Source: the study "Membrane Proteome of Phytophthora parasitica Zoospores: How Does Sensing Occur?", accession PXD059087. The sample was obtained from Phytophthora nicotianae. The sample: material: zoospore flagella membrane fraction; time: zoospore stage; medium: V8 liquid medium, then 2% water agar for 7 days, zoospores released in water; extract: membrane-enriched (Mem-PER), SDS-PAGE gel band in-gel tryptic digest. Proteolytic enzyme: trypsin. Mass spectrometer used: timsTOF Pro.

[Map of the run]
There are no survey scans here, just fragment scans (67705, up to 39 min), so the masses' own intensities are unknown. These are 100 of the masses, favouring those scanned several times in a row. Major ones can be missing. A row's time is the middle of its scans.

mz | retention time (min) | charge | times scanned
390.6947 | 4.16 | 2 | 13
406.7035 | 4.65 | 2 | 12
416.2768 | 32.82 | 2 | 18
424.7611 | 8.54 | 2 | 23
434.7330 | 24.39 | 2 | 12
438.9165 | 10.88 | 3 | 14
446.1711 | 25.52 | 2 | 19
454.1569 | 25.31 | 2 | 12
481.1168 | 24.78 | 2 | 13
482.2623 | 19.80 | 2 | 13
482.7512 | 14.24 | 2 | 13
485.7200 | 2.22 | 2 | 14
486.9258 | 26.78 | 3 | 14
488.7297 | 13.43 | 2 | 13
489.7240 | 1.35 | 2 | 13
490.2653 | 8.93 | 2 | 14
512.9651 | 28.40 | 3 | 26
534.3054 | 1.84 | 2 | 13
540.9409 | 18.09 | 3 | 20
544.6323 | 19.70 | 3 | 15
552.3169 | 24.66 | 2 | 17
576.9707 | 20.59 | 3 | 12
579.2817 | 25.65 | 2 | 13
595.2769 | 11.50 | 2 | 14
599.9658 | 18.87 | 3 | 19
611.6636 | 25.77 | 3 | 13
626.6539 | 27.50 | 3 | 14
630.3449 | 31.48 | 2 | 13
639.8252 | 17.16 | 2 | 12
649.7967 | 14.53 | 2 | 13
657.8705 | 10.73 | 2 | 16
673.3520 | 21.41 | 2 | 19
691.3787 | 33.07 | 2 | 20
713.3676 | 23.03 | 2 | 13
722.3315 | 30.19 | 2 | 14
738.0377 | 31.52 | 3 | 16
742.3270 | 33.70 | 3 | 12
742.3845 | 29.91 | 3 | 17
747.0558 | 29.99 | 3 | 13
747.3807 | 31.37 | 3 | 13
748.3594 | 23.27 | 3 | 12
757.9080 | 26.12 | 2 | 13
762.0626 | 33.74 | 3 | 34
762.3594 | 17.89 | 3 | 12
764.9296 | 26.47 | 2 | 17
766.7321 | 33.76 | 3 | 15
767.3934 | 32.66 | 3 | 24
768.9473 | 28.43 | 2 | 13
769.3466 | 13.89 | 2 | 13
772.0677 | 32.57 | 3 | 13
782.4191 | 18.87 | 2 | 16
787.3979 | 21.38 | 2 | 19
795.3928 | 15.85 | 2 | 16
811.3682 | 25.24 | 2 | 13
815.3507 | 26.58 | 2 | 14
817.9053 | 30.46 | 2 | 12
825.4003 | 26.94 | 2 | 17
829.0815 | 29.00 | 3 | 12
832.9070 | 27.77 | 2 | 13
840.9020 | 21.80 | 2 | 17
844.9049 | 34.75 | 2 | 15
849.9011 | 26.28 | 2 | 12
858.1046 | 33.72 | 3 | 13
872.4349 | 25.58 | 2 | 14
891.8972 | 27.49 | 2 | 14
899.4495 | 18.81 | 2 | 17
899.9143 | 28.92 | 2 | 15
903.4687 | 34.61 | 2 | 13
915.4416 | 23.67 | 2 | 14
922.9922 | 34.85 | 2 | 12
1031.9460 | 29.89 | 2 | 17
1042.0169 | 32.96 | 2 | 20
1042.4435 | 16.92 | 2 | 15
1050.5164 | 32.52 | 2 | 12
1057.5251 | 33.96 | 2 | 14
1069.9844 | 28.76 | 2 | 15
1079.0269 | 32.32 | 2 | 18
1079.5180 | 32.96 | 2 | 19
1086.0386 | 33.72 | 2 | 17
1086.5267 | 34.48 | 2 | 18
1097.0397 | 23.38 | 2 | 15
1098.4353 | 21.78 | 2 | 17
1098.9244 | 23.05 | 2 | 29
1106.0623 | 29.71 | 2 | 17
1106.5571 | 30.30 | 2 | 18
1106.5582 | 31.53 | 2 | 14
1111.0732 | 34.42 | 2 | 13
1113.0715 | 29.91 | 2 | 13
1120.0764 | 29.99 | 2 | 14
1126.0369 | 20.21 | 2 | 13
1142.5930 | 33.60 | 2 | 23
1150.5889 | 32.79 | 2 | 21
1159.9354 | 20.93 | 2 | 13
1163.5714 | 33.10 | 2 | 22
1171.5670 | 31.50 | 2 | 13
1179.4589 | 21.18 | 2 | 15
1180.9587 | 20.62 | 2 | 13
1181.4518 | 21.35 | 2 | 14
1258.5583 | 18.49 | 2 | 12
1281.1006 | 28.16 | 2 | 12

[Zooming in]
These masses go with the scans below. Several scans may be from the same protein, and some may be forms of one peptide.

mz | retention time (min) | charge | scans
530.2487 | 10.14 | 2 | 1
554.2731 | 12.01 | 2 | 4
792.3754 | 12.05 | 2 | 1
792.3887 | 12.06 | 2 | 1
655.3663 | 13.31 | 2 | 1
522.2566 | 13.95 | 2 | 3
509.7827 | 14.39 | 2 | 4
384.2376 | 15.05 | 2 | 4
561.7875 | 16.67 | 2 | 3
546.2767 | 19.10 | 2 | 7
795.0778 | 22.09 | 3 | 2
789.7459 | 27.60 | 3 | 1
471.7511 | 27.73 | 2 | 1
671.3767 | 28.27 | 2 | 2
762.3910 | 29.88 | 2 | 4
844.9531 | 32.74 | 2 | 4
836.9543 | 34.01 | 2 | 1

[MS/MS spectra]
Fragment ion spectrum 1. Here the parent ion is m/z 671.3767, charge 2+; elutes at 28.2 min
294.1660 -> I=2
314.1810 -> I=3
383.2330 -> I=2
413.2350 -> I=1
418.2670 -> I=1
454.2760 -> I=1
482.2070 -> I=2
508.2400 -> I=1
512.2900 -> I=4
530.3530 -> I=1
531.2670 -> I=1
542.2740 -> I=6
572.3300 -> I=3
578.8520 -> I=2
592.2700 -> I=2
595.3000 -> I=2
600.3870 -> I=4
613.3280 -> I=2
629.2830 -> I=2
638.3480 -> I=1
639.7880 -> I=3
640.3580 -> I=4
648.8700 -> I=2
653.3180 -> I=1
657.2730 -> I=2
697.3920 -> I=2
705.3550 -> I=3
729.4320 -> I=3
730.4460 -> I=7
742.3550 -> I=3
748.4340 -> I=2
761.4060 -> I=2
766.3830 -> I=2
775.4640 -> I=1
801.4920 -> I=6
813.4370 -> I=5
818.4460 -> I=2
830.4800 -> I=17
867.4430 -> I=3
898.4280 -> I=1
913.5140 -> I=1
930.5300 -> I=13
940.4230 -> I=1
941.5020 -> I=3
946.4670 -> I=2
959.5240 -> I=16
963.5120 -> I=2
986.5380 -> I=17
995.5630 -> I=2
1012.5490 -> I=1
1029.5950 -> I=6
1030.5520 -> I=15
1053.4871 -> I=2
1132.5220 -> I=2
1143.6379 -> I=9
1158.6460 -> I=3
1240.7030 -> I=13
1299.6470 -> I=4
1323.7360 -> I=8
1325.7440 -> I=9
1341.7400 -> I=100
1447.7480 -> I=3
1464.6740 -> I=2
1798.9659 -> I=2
First choice: TPLAETEAQILR
Confidence: 99%
Fragment ions:
| m/z | ion |
|---|---|
| 1341.74 | parent |
| 830.48 | y7 |
| 959.52 | y8 |
| 1030.55 | y9 |
| 1240.70 | y11 |
| 1143.64 | y10 |
| 600.39 | y5 |
| 729.43 | y6 |
| 572.33 | y10++ |
| 941.50 | y8-H2O |
| 383.23 | b4 |
| 613.33 | b6 |
| 1012.55 | y9-H2O |

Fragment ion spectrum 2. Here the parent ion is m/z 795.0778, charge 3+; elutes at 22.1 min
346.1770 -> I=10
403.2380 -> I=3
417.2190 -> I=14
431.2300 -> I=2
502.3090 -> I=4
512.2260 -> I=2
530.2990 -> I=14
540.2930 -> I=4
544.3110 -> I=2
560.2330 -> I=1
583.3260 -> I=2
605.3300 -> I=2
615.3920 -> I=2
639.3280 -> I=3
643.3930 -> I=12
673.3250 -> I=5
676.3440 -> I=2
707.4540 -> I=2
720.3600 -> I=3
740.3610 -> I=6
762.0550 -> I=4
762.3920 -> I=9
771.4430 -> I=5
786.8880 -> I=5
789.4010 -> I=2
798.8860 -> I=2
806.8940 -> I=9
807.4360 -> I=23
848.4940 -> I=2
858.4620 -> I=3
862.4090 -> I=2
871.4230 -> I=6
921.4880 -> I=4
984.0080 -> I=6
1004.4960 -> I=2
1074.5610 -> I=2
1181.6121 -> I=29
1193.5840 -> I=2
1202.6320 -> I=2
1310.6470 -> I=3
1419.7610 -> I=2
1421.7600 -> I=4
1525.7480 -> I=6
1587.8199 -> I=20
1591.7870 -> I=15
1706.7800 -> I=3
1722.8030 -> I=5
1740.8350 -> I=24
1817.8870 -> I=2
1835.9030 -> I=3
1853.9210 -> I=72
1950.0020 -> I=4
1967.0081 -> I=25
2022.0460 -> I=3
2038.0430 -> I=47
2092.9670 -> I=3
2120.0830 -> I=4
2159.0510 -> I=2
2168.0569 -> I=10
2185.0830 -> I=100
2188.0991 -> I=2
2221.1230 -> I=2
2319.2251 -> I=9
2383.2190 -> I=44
First choice: VVM[Oxidation]AILQSSQEPYNPAVHNAAK
Confidence: 99%
Fragment ions:
| m/z | ion |
|---|---|
| 2185.08 | y20 |
| 1853.92 | y17 |
| 2038.04 | y19 |
| 2383.22 | parent |
| 1181.61 | y11 |
| 1967.01 | y18 |
| 1740.84 | y16 |
| 530.30 | b5 |
| 417.22 | b4 |
| 643.39 | b6 |
| 2168.06 | y20-NH3 |
| 346.18 | b3 |
| 762.39 | y21+++ M+1 |
| 806.89 | y15++ |
| 1525.75 | y14 |
| 984.01 | y18++ |
| 771.44 | b7 |
| 1722.80 | y16-H2O |
| 502.31 | a5 |
| 1950.00 | y18-NH3 |
| 921.49 | y9 |
| 762.06 | y21+++ |
| 540.29 | y5 |
| 1310.65 | y12 |
| 403.24 | y4 |
| 1835.90 | y17-H2O |
| 789.40 | parent-NH3+++ |
| 1202.63 | b11 |
| 862.41 | y16-NH3++ |
| 615.39 | a6 |

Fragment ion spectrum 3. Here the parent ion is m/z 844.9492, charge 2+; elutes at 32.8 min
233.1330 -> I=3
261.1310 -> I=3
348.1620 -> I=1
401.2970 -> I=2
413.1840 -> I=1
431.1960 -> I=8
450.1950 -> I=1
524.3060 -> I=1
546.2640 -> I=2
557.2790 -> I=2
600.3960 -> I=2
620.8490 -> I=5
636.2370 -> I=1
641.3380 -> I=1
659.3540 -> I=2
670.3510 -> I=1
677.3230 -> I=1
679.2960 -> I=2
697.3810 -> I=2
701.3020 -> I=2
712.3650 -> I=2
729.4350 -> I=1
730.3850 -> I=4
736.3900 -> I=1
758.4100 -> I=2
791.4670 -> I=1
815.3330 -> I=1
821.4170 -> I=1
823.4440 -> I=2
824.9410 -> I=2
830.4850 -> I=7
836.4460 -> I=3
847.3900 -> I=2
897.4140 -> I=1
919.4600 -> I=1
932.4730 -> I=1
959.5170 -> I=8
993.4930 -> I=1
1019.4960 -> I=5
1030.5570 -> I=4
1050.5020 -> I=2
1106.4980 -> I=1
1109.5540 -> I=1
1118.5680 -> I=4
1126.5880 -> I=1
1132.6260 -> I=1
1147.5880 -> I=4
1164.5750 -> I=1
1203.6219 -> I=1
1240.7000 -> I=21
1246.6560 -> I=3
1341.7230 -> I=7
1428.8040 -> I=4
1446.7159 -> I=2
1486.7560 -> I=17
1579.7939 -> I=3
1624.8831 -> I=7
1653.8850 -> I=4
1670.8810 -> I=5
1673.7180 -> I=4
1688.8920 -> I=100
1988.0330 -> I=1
Relative to scan 1, the neutral mass is about 347.14 Da heavier. The peaks in common include scan 1's y5, y6, y7, y8, y9 and y11. Shifted by that mass: scan 1's b4 to 730.39 (b7 here).
First choice: M[Oxidation]ISTPLAETEAQILR
Confidence: 99%
Fragment ions:
| m/z | ion |
|---|---|
| 1240.70 | y11 |
| 431.20 | b4-H2O |
| 959.52 | y8 |
| 1341.72 | y12 |
| 830.49 | y7 |
| 620.85 | y11++ |
| 730.39 | b7 |
| 1030.56 | y9 |
| 1428.80 | y13 |
| 261.13 | b2 |
| 233.13 | a2 |
| 836.45 | parent-NH3++ |
| 659.35 | b6 |
| 712.37 | b7-H2O |
| 546.26 | b5 |
| 600.40 | y5 |
| 401.30 | y3 |
| 729.44 | y6 |
| 641.34 | b6-H2O |
| 1126.59 | y10-NH3 |
| 348.16 | b3 |

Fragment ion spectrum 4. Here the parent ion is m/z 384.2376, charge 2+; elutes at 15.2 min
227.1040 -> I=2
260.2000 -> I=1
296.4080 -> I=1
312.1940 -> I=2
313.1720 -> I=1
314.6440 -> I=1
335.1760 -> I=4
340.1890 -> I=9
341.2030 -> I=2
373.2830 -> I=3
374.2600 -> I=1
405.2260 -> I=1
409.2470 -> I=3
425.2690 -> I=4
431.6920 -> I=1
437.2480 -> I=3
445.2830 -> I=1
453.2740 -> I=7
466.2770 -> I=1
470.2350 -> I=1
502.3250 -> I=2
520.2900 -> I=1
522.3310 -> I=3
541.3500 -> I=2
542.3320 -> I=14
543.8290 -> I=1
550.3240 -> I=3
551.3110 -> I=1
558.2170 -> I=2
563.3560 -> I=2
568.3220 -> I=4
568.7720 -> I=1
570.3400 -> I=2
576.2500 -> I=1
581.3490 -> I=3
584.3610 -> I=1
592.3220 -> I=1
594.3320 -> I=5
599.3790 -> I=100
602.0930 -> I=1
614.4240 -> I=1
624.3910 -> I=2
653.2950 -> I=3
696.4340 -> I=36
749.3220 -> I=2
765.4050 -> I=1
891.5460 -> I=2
First choice: APPELLK
Confidence: 95%
Fragment ions:
| m/z | ion |
|---|---|
| 599.38 | y5 |
| 696.43 | y6 |
| 340.19 | internal-PEL |
| 453.27 | internal-PELL |
| 373.28 | y3 |
| 550.32 | internal-PPELL |
| 502.33 | y4 |
| 227.10 | internal-PE |
| 260.20 | y2 |

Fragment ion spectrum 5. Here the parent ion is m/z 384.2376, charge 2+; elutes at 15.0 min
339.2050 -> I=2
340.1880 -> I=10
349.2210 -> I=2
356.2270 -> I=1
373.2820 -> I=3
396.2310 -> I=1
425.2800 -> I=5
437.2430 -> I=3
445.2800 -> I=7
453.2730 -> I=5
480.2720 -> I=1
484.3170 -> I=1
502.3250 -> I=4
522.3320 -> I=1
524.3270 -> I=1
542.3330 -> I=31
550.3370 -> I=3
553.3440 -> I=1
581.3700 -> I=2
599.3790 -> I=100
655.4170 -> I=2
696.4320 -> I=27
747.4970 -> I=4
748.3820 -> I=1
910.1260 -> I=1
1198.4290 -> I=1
Same precursor as scan 4 and at about the same time. Recurring here: scan 4's y3, y4, y5 and y6.
First choice: APPELLK
Confidence: 98%
Fragment ions:
| m/z | ion |
|---|---|
| 599.38 | y5 |
| 696.43 | y6 |
| 340.19 | internal-PEL |
| 453.27 | internal-PELL |
| 502.33 | y4 |
| 437.24 | internal-PPEL |
| 373.28 | y3 |
| 581.37 | y5-H2O |
| 484.32 | y4-H2O |

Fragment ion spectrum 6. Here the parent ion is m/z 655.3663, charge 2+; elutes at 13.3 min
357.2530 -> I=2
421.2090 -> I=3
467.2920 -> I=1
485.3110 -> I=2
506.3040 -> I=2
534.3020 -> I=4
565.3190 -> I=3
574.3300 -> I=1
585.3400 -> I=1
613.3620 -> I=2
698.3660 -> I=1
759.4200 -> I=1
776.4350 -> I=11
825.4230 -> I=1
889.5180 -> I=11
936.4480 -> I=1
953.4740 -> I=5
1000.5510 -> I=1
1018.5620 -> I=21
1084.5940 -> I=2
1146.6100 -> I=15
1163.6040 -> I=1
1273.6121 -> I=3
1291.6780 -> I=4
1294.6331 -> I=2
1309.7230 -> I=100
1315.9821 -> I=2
First choice: YKELYQQPLK
Confidence: 99%
Fragment ions:
| m/z | ion |
|---|---|
| 1309.72 | parent |
| 1018.56 | y8 |
| 1146.61 | b9-NH3 |
| 889.52 | y7 |
| 776.44 | y6 |
| 953.47 | b7 |
| 534.30 | b4 |
| 421.21 | b3 |
| 565.32 | y9-NH3++ |
| 613.36 | y5 |
| 357.25 | y3 |
| 485.31 | y4 |
| 759.42 | y6-NH3 |
| 1000.55 | y8-H2O |
| 936.45 | b7-NH3 |
| 825.42 | b6 |
| 1163.60 | b9 |

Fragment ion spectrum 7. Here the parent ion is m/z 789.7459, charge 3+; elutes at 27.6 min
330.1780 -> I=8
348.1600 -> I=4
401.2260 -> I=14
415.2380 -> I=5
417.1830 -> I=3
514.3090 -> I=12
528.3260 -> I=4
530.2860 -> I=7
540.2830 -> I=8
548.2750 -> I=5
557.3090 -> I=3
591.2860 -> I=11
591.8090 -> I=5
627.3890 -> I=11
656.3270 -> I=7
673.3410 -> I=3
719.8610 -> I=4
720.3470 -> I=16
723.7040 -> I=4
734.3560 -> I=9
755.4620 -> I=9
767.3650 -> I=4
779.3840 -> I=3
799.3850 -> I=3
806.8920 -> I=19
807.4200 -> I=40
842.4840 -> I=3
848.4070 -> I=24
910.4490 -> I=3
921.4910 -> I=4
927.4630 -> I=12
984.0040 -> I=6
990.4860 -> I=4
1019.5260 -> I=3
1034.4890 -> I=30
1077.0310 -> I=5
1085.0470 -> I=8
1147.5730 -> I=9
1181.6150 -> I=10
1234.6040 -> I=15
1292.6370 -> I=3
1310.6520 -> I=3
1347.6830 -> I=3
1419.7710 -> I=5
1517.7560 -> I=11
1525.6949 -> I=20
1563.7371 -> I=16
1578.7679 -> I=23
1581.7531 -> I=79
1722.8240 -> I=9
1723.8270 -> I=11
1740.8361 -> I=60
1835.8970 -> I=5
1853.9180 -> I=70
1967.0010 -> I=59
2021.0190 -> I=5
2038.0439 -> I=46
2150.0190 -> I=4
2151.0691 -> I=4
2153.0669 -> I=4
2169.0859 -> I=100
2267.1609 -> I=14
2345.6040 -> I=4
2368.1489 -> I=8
Against scan 2, the neutral mass is about 16.00 Da lighter. The peaks in common include that scan's y11, y12, y15++, y16, y17, y18, y18++ and y19. Shifted by that mass: that scan's b4 to 401.23, b5 to 514.31, b6 to 627.39, y20 to 2169.09.
First choice: VVMAILQSSQEPYNPAVHNAAK
Confidence: 99%
Fragment ions:
| m/z | ion |
|---|---|
| 2169.09 | y20 |
| 1853.92 | y17 |
| 1740.84 | y16 |
| 1967.00 | y18 |
| 2038.04 | y19 |
| 806.89 | y15++ |
| 401.23 | b4 |
| 514.31 | b5 |
| 927.46 | y17++ |
| 1723.83 | y16-NH3 |
| 627.39 | b6 |
| 1181.62 | y11 |
| 1722.82 | y16-H2O |
| 1085.05 | y20++ |
| 984.00 | y18++ |
| 2021.02 | y19-NH3 |
| 1835.90 | y17-H2O |
| 415.24 | internal-VMAI |
| 723.70 | y20+++ |
| 921.49 | y9 |
| 719.86 | y13++ |
| 2151.07 | y20-H2O |
| 1019.53 | y19++ |
| 1310.65 | y12 |
| 1292.64 | y12-H2O |
| 842.48 | b8 |

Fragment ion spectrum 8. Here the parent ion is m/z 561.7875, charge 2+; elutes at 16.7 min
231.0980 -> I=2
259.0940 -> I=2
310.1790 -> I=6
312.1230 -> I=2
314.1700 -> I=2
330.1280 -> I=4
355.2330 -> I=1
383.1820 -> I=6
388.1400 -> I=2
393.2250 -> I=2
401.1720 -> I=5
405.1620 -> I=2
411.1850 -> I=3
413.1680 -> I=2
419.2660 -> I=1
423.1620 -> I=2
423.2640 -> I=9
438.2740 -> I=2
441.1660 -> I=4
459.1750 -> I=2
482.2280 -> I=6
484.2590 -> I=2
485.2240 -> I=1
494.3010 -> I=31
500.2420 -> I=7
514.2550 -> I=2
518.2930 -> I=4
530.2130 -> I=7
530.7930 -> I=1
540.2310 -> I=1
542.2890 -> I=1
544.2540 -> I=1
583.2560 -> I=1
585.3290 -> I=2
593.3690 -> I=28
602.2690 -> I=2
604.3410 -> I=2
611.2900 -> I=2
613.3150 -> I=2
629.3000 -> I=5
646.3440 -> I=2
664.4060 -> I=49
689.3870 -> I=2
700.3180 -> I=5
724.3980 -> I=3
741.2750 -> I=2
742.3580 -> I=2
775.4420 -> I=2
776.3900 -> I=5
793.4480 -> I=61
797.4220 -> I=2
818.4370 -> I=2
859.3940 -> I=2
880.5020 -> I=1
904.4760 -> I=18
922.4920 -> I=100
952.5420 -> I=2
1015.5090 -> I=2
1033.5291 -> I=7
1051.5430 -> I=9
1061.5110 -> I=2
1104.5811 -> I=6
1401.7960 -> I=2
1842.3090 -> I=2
First choice: AEEEAVALYK
Confidence: 99%
Fragment ions:
| m/z | ion |
|---|---|
| 922.49 | y8 |
| 793.45 | y7 |
| 664.41 | y6 |
| 494.30 | y4 |
| 593.37 | y5 |
| 904.48 | y8-H2O |
| 1051.54 | y9 |
| 423.26 | y3 |
| 1033.53 | y9-H2O |
| 530.21 | b5 |
| 310.18 | y2 |
| 700.32 | b7 |
| 441.17 | b4-H2O |
| 330.13 | b3 |
| 312.12 | b3-H2O |
| 259.09 | internal-EE |
| 459.18 | b4 |
| 775.44 | y7-H2O |
| 388.14 | internal-EEE |
| 231.10 | internal-EE-CO |
| 355.23 | internal-AVAL |

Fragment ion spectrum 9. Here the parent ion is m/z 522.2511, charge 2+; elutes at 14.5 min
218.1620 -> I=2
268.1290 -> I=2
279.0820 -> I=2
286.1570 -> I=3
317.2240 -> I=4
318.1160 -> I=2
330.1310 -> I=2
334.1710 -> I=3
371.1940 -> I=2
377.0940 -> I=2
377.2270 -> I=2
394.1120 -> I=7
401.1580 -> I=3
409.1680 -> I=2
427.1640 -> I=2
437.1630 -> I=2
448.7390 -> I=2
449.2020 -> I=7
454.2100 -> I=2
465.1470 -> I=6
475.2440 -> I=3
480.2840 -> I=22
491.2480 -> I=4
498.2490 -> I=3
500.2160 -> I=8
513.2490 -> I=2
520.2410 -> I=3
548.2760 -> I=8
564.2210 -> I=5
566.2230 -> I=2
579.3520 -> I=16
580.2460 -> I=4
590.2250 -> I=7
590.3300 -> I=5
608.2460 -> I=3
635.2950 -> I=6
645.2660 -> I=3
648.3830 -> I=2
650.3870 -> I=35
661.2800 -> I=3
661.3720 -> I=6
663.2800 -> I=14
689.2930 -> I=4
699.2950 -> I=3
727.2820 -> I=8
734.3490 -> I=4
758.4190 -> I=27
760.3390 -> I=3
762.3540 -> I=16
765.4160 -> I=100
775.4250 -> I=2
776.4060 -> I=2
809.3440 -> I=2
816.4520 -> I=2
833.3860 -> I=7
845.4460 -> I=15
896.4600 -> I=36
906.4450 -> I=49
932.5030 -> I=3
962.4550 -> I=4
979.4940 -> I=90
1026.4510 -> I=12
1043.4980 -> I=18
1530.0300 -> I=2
First choice: M[Oxidation]MDAVYVAK
Confidence: 99%
Fragment ions:
| m/z | ion |
|---|---|
| 765.42 | y7 |
| 896.46 | y8 |
| 650.39 | y6 |
| 480.28 | y4 |
| 1043.50 | parent |
| 579.35 | y5 |
| 762.35 | b7-CH4SO |
| 663.28 | b6-CH4SO |
| 727.28 | b6 |
| 500.22 | b5-CH4SO |
| 449.20 | internal-DAVY |
| 394.11 | b3 |
| 833.39 | b8-CH4SO |
| 465.15 | b4 |
| 564.22 | b5 |
| 317.22 | y3 |
| 448.74 | y8++ |
| 513.25 | parent-H2O++ |
| 279.08 | b2 |
| 318.12 | internal-MDA |

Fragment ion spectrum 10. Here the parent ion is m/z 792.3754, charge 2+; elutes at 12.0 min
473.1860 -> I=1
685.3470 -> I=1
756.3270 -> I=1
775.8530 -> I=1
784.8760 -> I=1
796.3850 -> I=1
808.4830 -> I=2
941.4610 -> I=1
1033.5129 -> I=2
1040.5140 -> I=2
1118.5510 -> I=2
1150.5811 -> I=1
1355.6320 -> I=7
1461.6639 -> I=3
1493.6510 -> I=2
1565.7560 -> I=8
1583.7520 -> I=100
First choice: EVDEAVQQIHGAC[Carbamidomethyl]K
Confidence: 90%
Fragment ions:
| m/z | ion |
|---|---|
| 1583.75 | parent |
| 1355.63 | y12 |
| 1040.51 | y9 |
| 685.35 | y6 |
| 941.46 | y8 |
| 796.39 | y7-NH3 |
| 473.19 | b4 |

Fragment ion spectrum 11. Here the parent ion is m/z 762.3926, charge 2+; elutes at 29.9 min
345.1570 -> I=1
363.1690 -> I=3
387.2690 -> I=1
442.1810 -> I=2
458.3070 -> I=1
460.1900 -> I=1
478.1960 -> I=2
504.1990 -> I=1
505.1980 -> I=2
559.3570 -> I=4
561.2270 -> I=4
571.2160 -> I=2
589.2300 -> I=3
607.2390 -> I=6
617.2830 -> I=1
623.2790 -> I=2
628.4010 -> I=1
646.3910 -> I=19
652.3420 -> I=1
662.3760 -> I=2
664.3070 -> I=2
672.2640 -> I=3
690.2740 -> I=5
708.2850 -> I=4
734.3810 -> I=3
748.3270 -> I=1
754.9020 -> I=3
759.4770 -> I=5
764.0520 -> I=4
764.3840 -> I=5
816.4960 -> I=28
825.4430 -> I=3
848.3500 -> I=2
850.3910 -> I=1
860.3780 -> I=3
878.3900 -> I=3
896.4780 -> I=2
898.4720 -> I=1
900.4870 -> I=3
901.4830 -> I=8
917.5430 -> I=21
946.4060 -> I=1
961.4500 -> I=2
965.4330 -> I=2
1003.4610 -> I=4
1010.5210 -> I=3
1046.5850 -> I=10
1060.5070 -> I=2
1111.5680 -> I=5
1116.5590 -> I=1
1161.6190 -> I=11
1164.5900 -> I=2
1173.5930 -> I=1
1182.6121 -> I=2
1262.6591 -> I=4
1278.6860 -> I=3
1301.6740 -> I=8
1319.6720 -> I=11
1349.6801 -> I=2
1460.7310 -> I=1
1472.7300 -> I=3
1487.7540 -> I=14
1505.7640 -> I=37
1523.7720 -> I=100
First choice: GFGTDETGLSTALVR
Confidence: 99%
Fragment ions:
| m/z | ion |
|---|---|
| 1523.77 | parent |
| 816.50 | y8 |
| 917.54 | y9 |
| 646.39 | y6 |
| 1319.67 | y13 |
| 1161.62 | y11 |
| 1046.59 | y10 |
| 1301.67 | y13-H2O |
| 607.24 | b6 |
| 759.48 | y7 |
| 690.27 | b7-H2O |
| 559.36 | y5 |
| 1262.66 | y12 |
| 708.29 | b7 |
| 363.17 | b4 |
| 860.38 | b9-H2O |
| 878.39 | b9 |
| 589.23 | b6-H2O |
| 965.43 | b10 |
| 1349.68 | b14 |
| 478.20 | b5 |
| 387.27 | y3 |
| 850.39 | a9 |
| 460.19 | b5-H2O |
| 345.16 | b4-H2O |
| 458.31 | y4 |

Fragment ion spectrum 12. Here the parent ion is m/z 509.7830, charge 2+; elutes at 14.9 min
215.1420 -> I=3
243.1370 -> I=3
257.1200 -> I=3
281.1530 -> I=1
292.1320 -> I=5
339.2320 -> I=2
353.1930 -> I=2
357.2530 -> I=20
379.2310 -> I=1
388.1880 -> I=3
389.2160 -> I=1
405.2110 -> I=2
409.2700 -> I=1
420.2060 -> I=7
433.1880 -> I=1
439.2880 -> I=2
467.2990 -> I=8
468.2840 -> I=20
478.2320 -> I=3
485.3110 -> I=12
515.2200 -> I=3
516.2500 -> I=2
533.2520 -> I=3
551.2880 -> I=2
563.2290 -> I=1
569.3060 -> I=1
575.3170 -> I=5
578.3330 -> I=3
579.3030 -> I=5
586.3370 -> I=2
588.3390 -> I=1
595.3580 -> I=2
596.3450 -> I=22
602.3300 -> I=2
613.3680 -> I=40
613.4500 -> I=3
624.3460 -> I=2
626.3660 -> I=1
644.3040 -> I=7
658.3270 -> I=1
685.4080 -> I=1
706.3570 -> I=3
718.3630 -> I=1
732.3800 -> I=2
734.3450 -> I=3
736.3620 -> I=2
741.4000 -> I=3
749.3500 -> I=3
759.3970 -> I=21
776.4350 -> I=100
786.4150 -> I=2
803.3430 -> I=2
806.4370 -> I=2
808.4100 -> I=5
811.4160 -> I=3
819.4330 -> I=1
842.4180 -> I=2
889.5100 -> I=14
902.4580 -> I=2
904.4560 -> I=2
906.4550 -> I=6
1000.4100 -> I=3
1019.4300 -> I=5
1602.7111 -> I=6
Relative to scan 6, the neutral mass is about 291.17 Da lighter. Recurring here: scan 6's y3, y4, y5, y6 and y7. Moved by the same mass: scan 6's b4 to 243.14 (b2 here).
First choice: ELYQQPLK
Confidence: 95%
Fragment ions:
| m/z | ion |
|---|---|
| 776.44 | y6 |
| 613.37 | y5 |
| 596.35 | y5-NH3 |
| 759.40 | y6-NH3 |
| 468.28 | y4-NH3 |
| 357.25 | y3 |
| 889.51 | y7 |
| 485.31 | y4 |
| 467.30 | y4-H2O |
| 644.30 | b5-H2O |
| 292.13 | internal-YQ |
| 243.14 | b2 |
| 215.14 | a2 |
| 388.19 | b3-H2O |
| 516.25 | b4-H2O |

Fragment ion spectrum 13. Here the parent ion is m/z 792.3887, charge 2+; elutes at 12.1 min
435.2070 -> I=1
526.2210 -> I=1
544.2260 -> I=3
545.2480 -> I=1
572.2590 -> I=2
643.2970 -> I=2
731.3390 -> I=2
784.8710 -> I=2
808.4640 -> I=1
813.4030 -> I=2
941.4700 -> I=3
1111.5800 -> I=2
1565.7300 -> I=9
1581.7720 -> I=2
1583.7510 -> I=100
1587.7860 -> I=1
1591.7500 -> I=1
First choice: EVDEAVQQIHGAC[Carbamidomethyl]K
Confidence: 90%
Fragment ions:
| m/z | ion |
|---|---|
| 1583.75 | parent |
| 544.23 | b5 |
| 941.47 | y8 |
| 1111.58 | y10 |
| 813.40 | y7 |
| 643.30 | b6 |
| 572.26 | y5 |
| 526.22 | b5-H2O |
| 435.21 | y4 |

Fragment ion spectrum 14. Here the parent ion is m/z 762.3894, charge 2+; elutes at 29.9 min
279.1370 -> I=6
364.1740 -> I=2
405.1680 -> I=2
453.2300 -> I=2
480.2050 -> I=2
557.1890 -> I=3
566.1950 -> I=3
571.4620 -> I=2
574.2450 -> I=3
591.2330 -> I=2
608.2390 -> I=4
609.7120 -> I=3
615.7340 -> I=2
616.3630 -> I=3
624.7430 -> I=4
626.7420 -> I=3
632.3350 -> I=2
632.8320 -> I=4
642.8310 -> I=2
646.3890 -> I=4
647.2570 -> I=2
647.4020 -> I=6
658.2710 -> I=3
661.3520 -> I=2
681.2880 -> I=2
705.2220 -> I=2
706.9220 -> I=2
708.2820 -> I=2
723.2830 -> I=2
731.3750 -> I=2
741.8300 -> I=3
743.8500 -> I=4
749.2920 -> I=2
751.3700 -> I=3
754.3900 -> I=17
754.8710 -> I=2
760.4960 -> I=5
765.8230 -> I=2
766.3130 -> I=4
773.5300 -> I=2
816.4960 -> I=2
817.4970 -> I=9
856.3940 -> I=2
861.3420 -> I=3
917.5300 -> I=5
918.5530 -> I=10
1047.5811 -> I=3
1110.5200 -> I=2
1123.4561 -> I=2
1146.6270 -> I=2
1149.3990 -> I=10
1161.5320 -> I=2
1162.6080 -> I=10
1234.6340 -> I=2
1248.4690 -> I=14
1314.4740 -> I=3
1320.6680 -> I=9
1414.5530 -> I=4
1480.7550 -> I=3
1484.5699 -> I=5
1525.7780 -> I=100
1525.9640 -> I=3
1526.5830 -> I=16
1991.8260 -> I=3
Same precursor as scan 11 and at about the same time. Recurring here: that scan's b7, y6, y8 and y9.
First choice: GFGTDETGLSTALVR
Confidence: 60%
Fragment ions:
| m/z | ion |
|---|---|
| 917.53 | y9 |
| 646.39 | y6 |
| 816.50 | y8 |
| 708.28 | b7 |

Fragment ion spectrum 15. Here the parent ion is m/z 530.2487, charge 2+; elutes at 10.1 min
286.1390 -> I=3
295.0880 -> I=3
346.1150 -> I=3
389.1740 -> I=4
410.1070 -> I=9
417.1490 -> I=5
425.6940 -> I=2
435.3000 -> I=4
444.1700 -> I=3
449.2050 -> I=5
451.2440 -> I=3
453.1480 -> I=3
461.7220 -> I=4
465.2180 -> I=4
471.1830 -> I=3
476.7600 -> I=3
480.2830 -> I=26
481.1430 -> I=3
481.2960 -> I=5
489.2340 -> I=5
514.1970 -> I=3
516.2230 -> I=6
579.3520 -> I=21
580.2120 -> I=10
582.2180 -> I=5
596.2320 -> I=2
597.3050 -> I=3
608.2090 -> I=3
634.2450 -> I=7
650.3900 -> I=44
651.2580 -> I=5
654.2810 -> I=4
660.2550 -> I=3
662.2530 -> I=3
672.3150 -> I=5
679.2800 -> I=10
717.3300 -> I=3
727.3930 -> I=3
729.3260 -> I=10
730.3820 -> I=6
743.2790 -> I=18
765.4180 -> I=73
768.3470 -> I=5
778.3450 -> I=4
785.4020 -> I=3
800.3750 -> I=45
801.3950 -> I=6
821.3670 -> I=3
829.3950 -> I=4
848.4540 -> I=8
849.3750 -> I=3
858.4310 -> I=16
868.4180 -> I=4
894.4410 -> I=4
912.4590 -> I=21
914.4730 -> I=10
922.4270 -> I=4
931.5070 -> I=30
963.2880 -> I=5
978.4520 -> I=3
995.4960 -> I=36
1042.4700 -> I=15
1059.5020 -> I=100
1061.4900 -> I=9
Relative to scan 9, this peptide measures about 16.00 Da heavier. Shared peaks include scan 9's y4, y5, y6 and y7. Moved by the same mass: that scan's b3 to 410.11, b4 to 481.14, b5 to 580.21, b6 to 743.28, y8 to 912.46.
First choice: M[Oxidation]M[Oxidation]DAVYVAK
Confidence: 99%
Fragment ions:
| m/z | ion |
|---|---|
| 765.42 | y7 |
| 650.39 | y6 |
| 480.28 | y4 |
| 912.46 | y8 |
| 579.35 | y5 |
| 743.28 | b6 |
| 679.28 | b6-CH4SO |
| 580.21 | b5 |
| 410.11 | b3 |
| 848.45 | y8-CH4SO |
| 417.15 | b4-CH4SO |
| 449.21 | internal-DAVY |
| 894.44 | y8-H2O |
| 778.35 | b7-CH4SO |
| 286.14 | internal-DAV |
| 453.15 | a4 |
| 481.14 | b4 |

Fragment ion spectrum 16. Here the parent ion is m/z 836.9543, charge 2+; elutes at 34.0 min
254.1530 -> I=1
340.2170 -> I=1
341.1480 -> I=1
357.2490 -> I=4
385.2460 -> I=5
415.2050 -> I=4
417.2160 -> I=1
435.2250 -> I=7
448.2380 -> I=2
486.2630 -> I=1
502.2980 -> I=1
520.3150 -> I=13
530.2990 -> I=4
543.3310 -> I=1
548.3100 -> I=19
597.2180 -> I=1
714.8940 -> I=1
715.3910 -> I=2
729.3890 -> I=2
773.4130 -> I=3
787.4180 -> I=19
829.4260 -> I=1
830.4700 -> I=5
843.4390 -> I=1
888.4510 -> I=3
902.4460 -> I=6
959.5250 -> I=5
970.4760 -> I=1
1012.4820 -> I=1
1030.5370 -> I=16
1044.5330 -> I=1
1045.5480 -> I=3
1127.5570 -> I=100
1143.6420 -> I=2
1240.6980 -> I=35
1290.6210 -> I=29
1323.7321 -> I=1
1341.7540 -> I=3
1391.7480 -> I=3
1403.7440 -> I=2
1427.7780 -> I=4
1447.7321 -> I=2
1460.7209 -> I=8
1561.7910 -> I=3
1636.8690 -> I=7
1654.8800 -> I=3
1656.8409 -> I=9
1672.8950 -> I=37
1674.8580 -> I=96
Against scan 3, the neutral mass is about 15.99 Da lighter. Shared peaks include that scan's y7, y8, y9 and y11.
First choice: MISTPLAETEAQILR
Confidence: 99%
Fragment ions:
| m/z | ion |
|---|---|
| 1240.70 | y11 |
| 1030.54 | y9 |
| 959.53 | y8 |
| 830.47 | y7 |
| 415.21 | b4-H2O |
| 1341.75 | y12 |
| 715.39 | y13++ M+1 |
| 1143.64 | y10 |
| 1323.73 | y12-H2O |
| 843.44 | b8 |
| 714.89 | y13++ |
Likely interfering peptide: LTGLYPQDPLEC[Carbamidomethyl]LR (2+), giving b4 385.25, y3 448.24, b5 548.31, y6 787.42, b8 888.45, y7 902.45, y9 1127.56, y10 1290.62

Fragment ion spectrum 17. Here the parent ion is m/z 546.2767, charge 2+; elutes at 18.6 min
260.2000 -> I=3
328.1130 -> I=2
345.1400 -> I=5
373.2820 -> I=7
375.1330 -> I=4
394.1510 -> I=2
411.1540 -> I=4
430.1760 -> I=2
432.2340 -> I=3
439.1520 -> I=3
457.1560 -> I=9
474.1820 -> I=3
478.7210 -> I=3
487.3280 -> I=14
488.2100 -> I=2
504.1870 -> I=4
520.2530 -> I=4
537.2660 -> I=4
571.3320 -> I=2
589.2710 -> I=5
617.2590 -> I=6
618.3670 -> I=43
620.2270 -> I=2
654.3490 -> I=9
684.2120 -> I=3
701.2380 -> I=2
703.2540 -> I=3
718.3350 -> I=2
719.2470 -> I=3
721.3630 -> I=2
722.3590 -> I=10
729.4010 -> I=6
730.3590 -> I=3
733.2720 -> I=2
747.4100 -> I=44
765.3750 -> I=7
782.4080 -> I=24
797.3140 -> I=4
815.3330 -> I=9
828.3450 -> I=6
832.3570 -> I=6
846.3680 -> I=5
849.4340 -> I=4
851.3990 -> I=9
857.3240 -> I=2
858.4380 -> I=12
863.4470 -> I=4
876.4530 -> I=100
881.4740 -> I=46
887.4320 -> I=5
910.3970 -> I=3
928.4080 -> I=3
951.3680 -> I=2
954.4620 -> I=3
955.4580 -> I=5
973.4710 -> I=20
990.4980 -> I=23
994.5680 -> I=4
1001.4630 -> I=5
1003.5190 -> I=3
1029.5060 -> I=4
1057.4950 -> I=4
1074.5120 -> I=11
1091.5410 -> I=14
First choice: TNEEMNILK
Confidence: 99%
Fragment ions:
| m/z | ion |
|---|---|
| 876.45 | y7 |
| 747.41 | y6 |
| 618.37 | y5 |
| 990.50 | y8 |
| 973.47 | y8-NH3 |
| 1091.54 | parent |
| 487.33 | y4 |
| 858.44 | y7-H2O |
| 457.16 | b4-NH3 |
| 815.33 | b7-NH3 |
| 373.28 | y3 |
| 729.40 | y6-H2O |
| 832.36 | b7 |
| 345.14 | b3 |
| 375.13 | internal-EMN |
| 537.27 | parent-H2O++ |
| 260.20 | y2 |
| 928.41 | b8-NH3 |
| 474.18 | b4 |
| 328.11 | b3-NH3 |

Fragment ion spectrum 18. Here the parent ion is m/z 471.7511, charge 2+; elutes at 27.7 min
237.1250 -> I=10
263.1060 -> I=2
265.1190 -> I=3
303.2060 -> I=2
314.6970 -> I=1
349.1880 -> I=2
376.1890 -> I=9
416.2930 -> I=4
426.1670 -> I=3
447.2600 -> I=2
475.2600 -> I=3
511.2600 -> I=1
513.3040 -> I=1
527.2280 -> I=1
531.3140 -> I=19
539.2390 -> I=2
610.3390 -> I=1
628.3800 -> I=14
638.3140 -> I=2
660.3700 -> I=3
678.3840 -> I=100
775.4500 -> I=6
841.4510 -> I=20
First choice: TYFDLVGK
Confidence: 99%
Fragment ions:
| m/z | ion |
|---|---|
| 678.38 | y6 |
| 841.45 | y7 |
| 531.31 | y5 |
| 237.13 | a2 |
| 376.19 | internal-FDL |
| 416.29 | y4 |
| 426.17 | internal-YFD |
| 265.12 | b2 |
| 475.26 | internal-FDLV |
| 660.37 | y6-H2O |
| 303.21 | y3 |
| 263.11 | internal-FD |
| 513.30 | y5-H2O |

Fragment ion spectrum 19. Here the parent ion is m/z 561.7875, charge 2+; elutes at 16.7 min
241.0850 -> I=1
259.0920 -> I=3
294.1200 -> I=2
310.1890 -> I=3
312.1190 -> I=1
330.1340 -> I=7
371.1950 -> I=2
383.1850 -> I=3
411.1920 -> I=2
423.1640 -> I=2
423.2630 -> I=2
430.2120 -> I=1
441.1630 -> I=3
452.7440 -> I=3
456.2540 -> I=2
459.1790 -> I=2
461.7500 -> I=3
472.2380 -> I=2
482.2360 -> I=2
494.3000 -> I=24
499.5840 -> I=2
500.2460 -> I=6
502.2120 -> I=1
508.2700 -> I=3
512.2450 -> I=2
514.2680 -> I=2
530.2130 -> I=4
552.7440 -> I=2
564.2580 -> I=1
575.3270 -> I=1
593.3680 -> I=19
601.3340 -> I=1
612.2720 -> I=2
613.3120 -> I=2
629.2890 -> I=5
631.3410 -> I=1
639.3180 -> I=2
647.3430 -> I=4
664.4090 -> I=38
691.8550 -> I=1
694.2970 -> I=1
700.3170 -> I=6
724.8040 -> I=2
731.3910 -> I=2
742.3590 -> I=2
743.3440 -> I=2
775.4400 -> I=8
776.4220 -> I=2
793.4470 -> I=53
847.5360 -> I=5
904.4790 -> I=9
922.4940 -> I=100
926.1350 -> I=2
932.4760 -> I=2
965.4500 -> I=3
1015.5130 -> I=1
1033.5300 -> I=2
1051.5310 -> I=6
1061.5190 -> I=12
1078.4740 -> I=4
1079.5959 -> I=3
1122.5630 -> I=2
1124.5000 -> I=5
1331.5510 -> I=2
The same precursor as scan 8 and at about the same time. Recurring here: scan 8's b7, y3, y4, y5, y6, y7, y8 and y9.
First choice: AEEEAVALYK
Confidence: 99%
Fragment ions:
| m/z | ion |
|---|---|
| 922.49 | y8 |
| 793.45 | y7 |
| 664.41 | y6 |
| 494.30 | y4 |
| 593.37 | y5 |
| 904.48 | y8-H2O |
| 775.44 | y7-H2O |
| 330.13 | b3 |
| 1051.53 | y9 |
| 700.32 | b7 |
| 629.29 | b6 |
| 530.21 | b5 |
| 452.74 | y8-H2O++ |
| 441.16 | b4-H2O |
| 461.75 | y8++ |
| 259.09 | internal-EE |
| 423.26 | y3 |
| 459.18 | b4 |
| 776.42 | y7-NH3 |
| 1033.53 | y9-H2O |
| 371.20 | internal-EAVA |
| 312.12 | b3-H2O |
| 241.09 | internal-EE-H2O |

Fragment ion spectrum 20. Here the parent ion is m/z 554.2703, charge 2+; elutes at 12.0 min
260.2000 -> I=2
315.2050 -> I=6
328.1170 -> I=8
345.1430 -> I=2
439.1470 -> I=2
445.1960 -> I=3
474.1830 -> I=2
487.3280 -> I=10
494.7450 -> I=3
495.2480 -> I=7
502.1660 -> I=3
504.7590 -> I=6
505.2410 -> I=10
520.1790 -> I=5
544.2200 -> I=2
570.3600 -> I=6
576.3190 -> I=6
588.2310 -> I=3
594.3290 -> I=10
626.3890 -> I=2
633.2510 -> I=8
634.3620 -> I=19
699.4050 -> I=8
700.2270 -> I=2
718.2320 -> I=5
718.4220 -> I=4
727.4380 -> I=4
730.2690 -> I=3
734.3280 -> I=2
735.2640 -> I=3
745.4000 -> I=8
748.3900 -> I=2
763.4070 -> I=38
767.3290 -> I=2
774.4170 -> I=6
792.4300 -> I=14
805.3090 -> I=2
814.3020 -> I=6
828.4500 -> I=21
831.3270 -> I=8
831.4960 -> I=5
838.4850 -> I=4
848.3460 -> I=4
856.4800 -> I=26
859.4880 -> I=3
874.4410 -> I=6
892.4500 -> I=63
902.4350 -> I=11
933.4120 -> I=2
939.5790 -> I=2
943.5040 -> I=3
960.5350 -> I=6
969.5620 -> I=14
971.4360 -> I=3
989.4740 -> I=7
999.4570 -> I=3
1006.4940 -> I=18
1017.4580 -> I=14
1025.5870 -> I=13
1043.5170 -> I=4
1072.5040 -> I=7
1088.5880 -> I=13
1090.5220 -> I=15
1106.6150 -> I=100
Relative to scan 17, the neutral mass is about 15.99 Da heavier. The peaks in common include that scan's b3, b4, y2 and y4. Moved by the same mass: that scan's b7 to 848.35, y5 to 634.36, y6 to 763.41, y7 to 892.45, y8 to 1006.49.
First choice: TNEEM[Oxidation]NILK
Confidence: 99%
Fragment ions:
| m/z | ion |
|---|---|
| 892.45 | y7 |
| 763.41 | y6 |
| 828.45 | y7-CH4SO |
| 634.36 | y5 |
| 1006.49 | y8 |
| 487.33 | y4 |
| 745.40 | y6-H2O |
| 328.12 | b3-NH3 |
| 699.41 | y6-CH4SO |
| 831.33 | b7-NH3 |
| 989.47 | y8-NH3 |
| 874.44 | y7-H2O |
| 718.23 | b6-NH3 |
| 848.35 | b7 |
| 494.75 | y8-H2O++ |
| 735.26 | b6 |
| 260.20 | y2 |
| 474.18 | b4 |
| 345.14 | b3 |

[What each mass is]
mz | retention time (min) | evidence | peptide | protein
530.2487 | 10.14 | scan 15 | M[Oxidation]M[Oxidation]DAVYVAK | Annexin (W2I9I2)
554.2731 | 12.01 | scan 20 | TNEEM[Oxidation]NILK | Annexin (W2I9I2)
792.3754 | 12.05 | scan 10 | EVDEAVQQIHGAC[Carbamidomethyl]K | Annexin (W2I9I2)
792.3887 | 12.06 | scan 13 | EVDEAVQQIHGAC[Carbamidomethyl]K | Annexin (W2I9I2)
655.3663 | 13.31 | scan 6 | YKELYQQPLK | Annexin (W2I9I2)
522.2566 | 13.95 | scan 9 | M[Oxidation]MDAVYVAK | Annexin (W2I9I2)
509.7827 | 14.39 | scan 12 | ELYQQPLK | Annexin (W2I9I2)
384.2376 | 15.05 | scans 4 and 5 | APPELLK | Annexin (W2I9I2)
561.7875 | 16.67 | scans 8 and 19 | AEEEAVALYK | Annexin (W2I9I2)
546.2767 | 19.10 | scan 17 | TNEEMNILK | Annexin (W2I9I2)
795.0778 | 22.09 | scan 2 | VVM[Oxidation]AILQSSQEPYNPAVHNAAK | Annexin (W2I9I2)
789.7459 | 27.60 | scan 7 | VVMAILQSSQEPYNPAVHNAAK | Annexin (W2I9I2)
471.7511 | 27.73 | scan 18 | TYFDLVGK | Annexin (W2I9I2)
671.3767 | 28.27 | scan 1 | TPLAETEAQILR | Annexin (W2I9I2)
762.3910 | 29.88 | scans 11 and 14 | GFGTDETGLSTALVR | Annexin (W2I9I2)
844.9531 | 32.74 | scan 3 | M[Oxidation]ISTPLAETEAQILR | Annexin (W2I9I2)
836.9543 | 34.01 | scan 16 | MISTPLAETEAQILR | Annexin (W2I9I2)

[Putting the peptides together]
- Scans 1, 2, 3, 4, 5, 6, 7, 8, 9, 10, 11, 12, 13, 15, 16, 17, 18, 19 and 20: 12 peptides of Annexin (AM587_10009659, W2I9I2). These scans cover residues 24-37, 65-74, 91-105, 126-134, 136-143, 160-191, 211-226 and 271-285 of its 690 residues. Scan 14 may belong here too.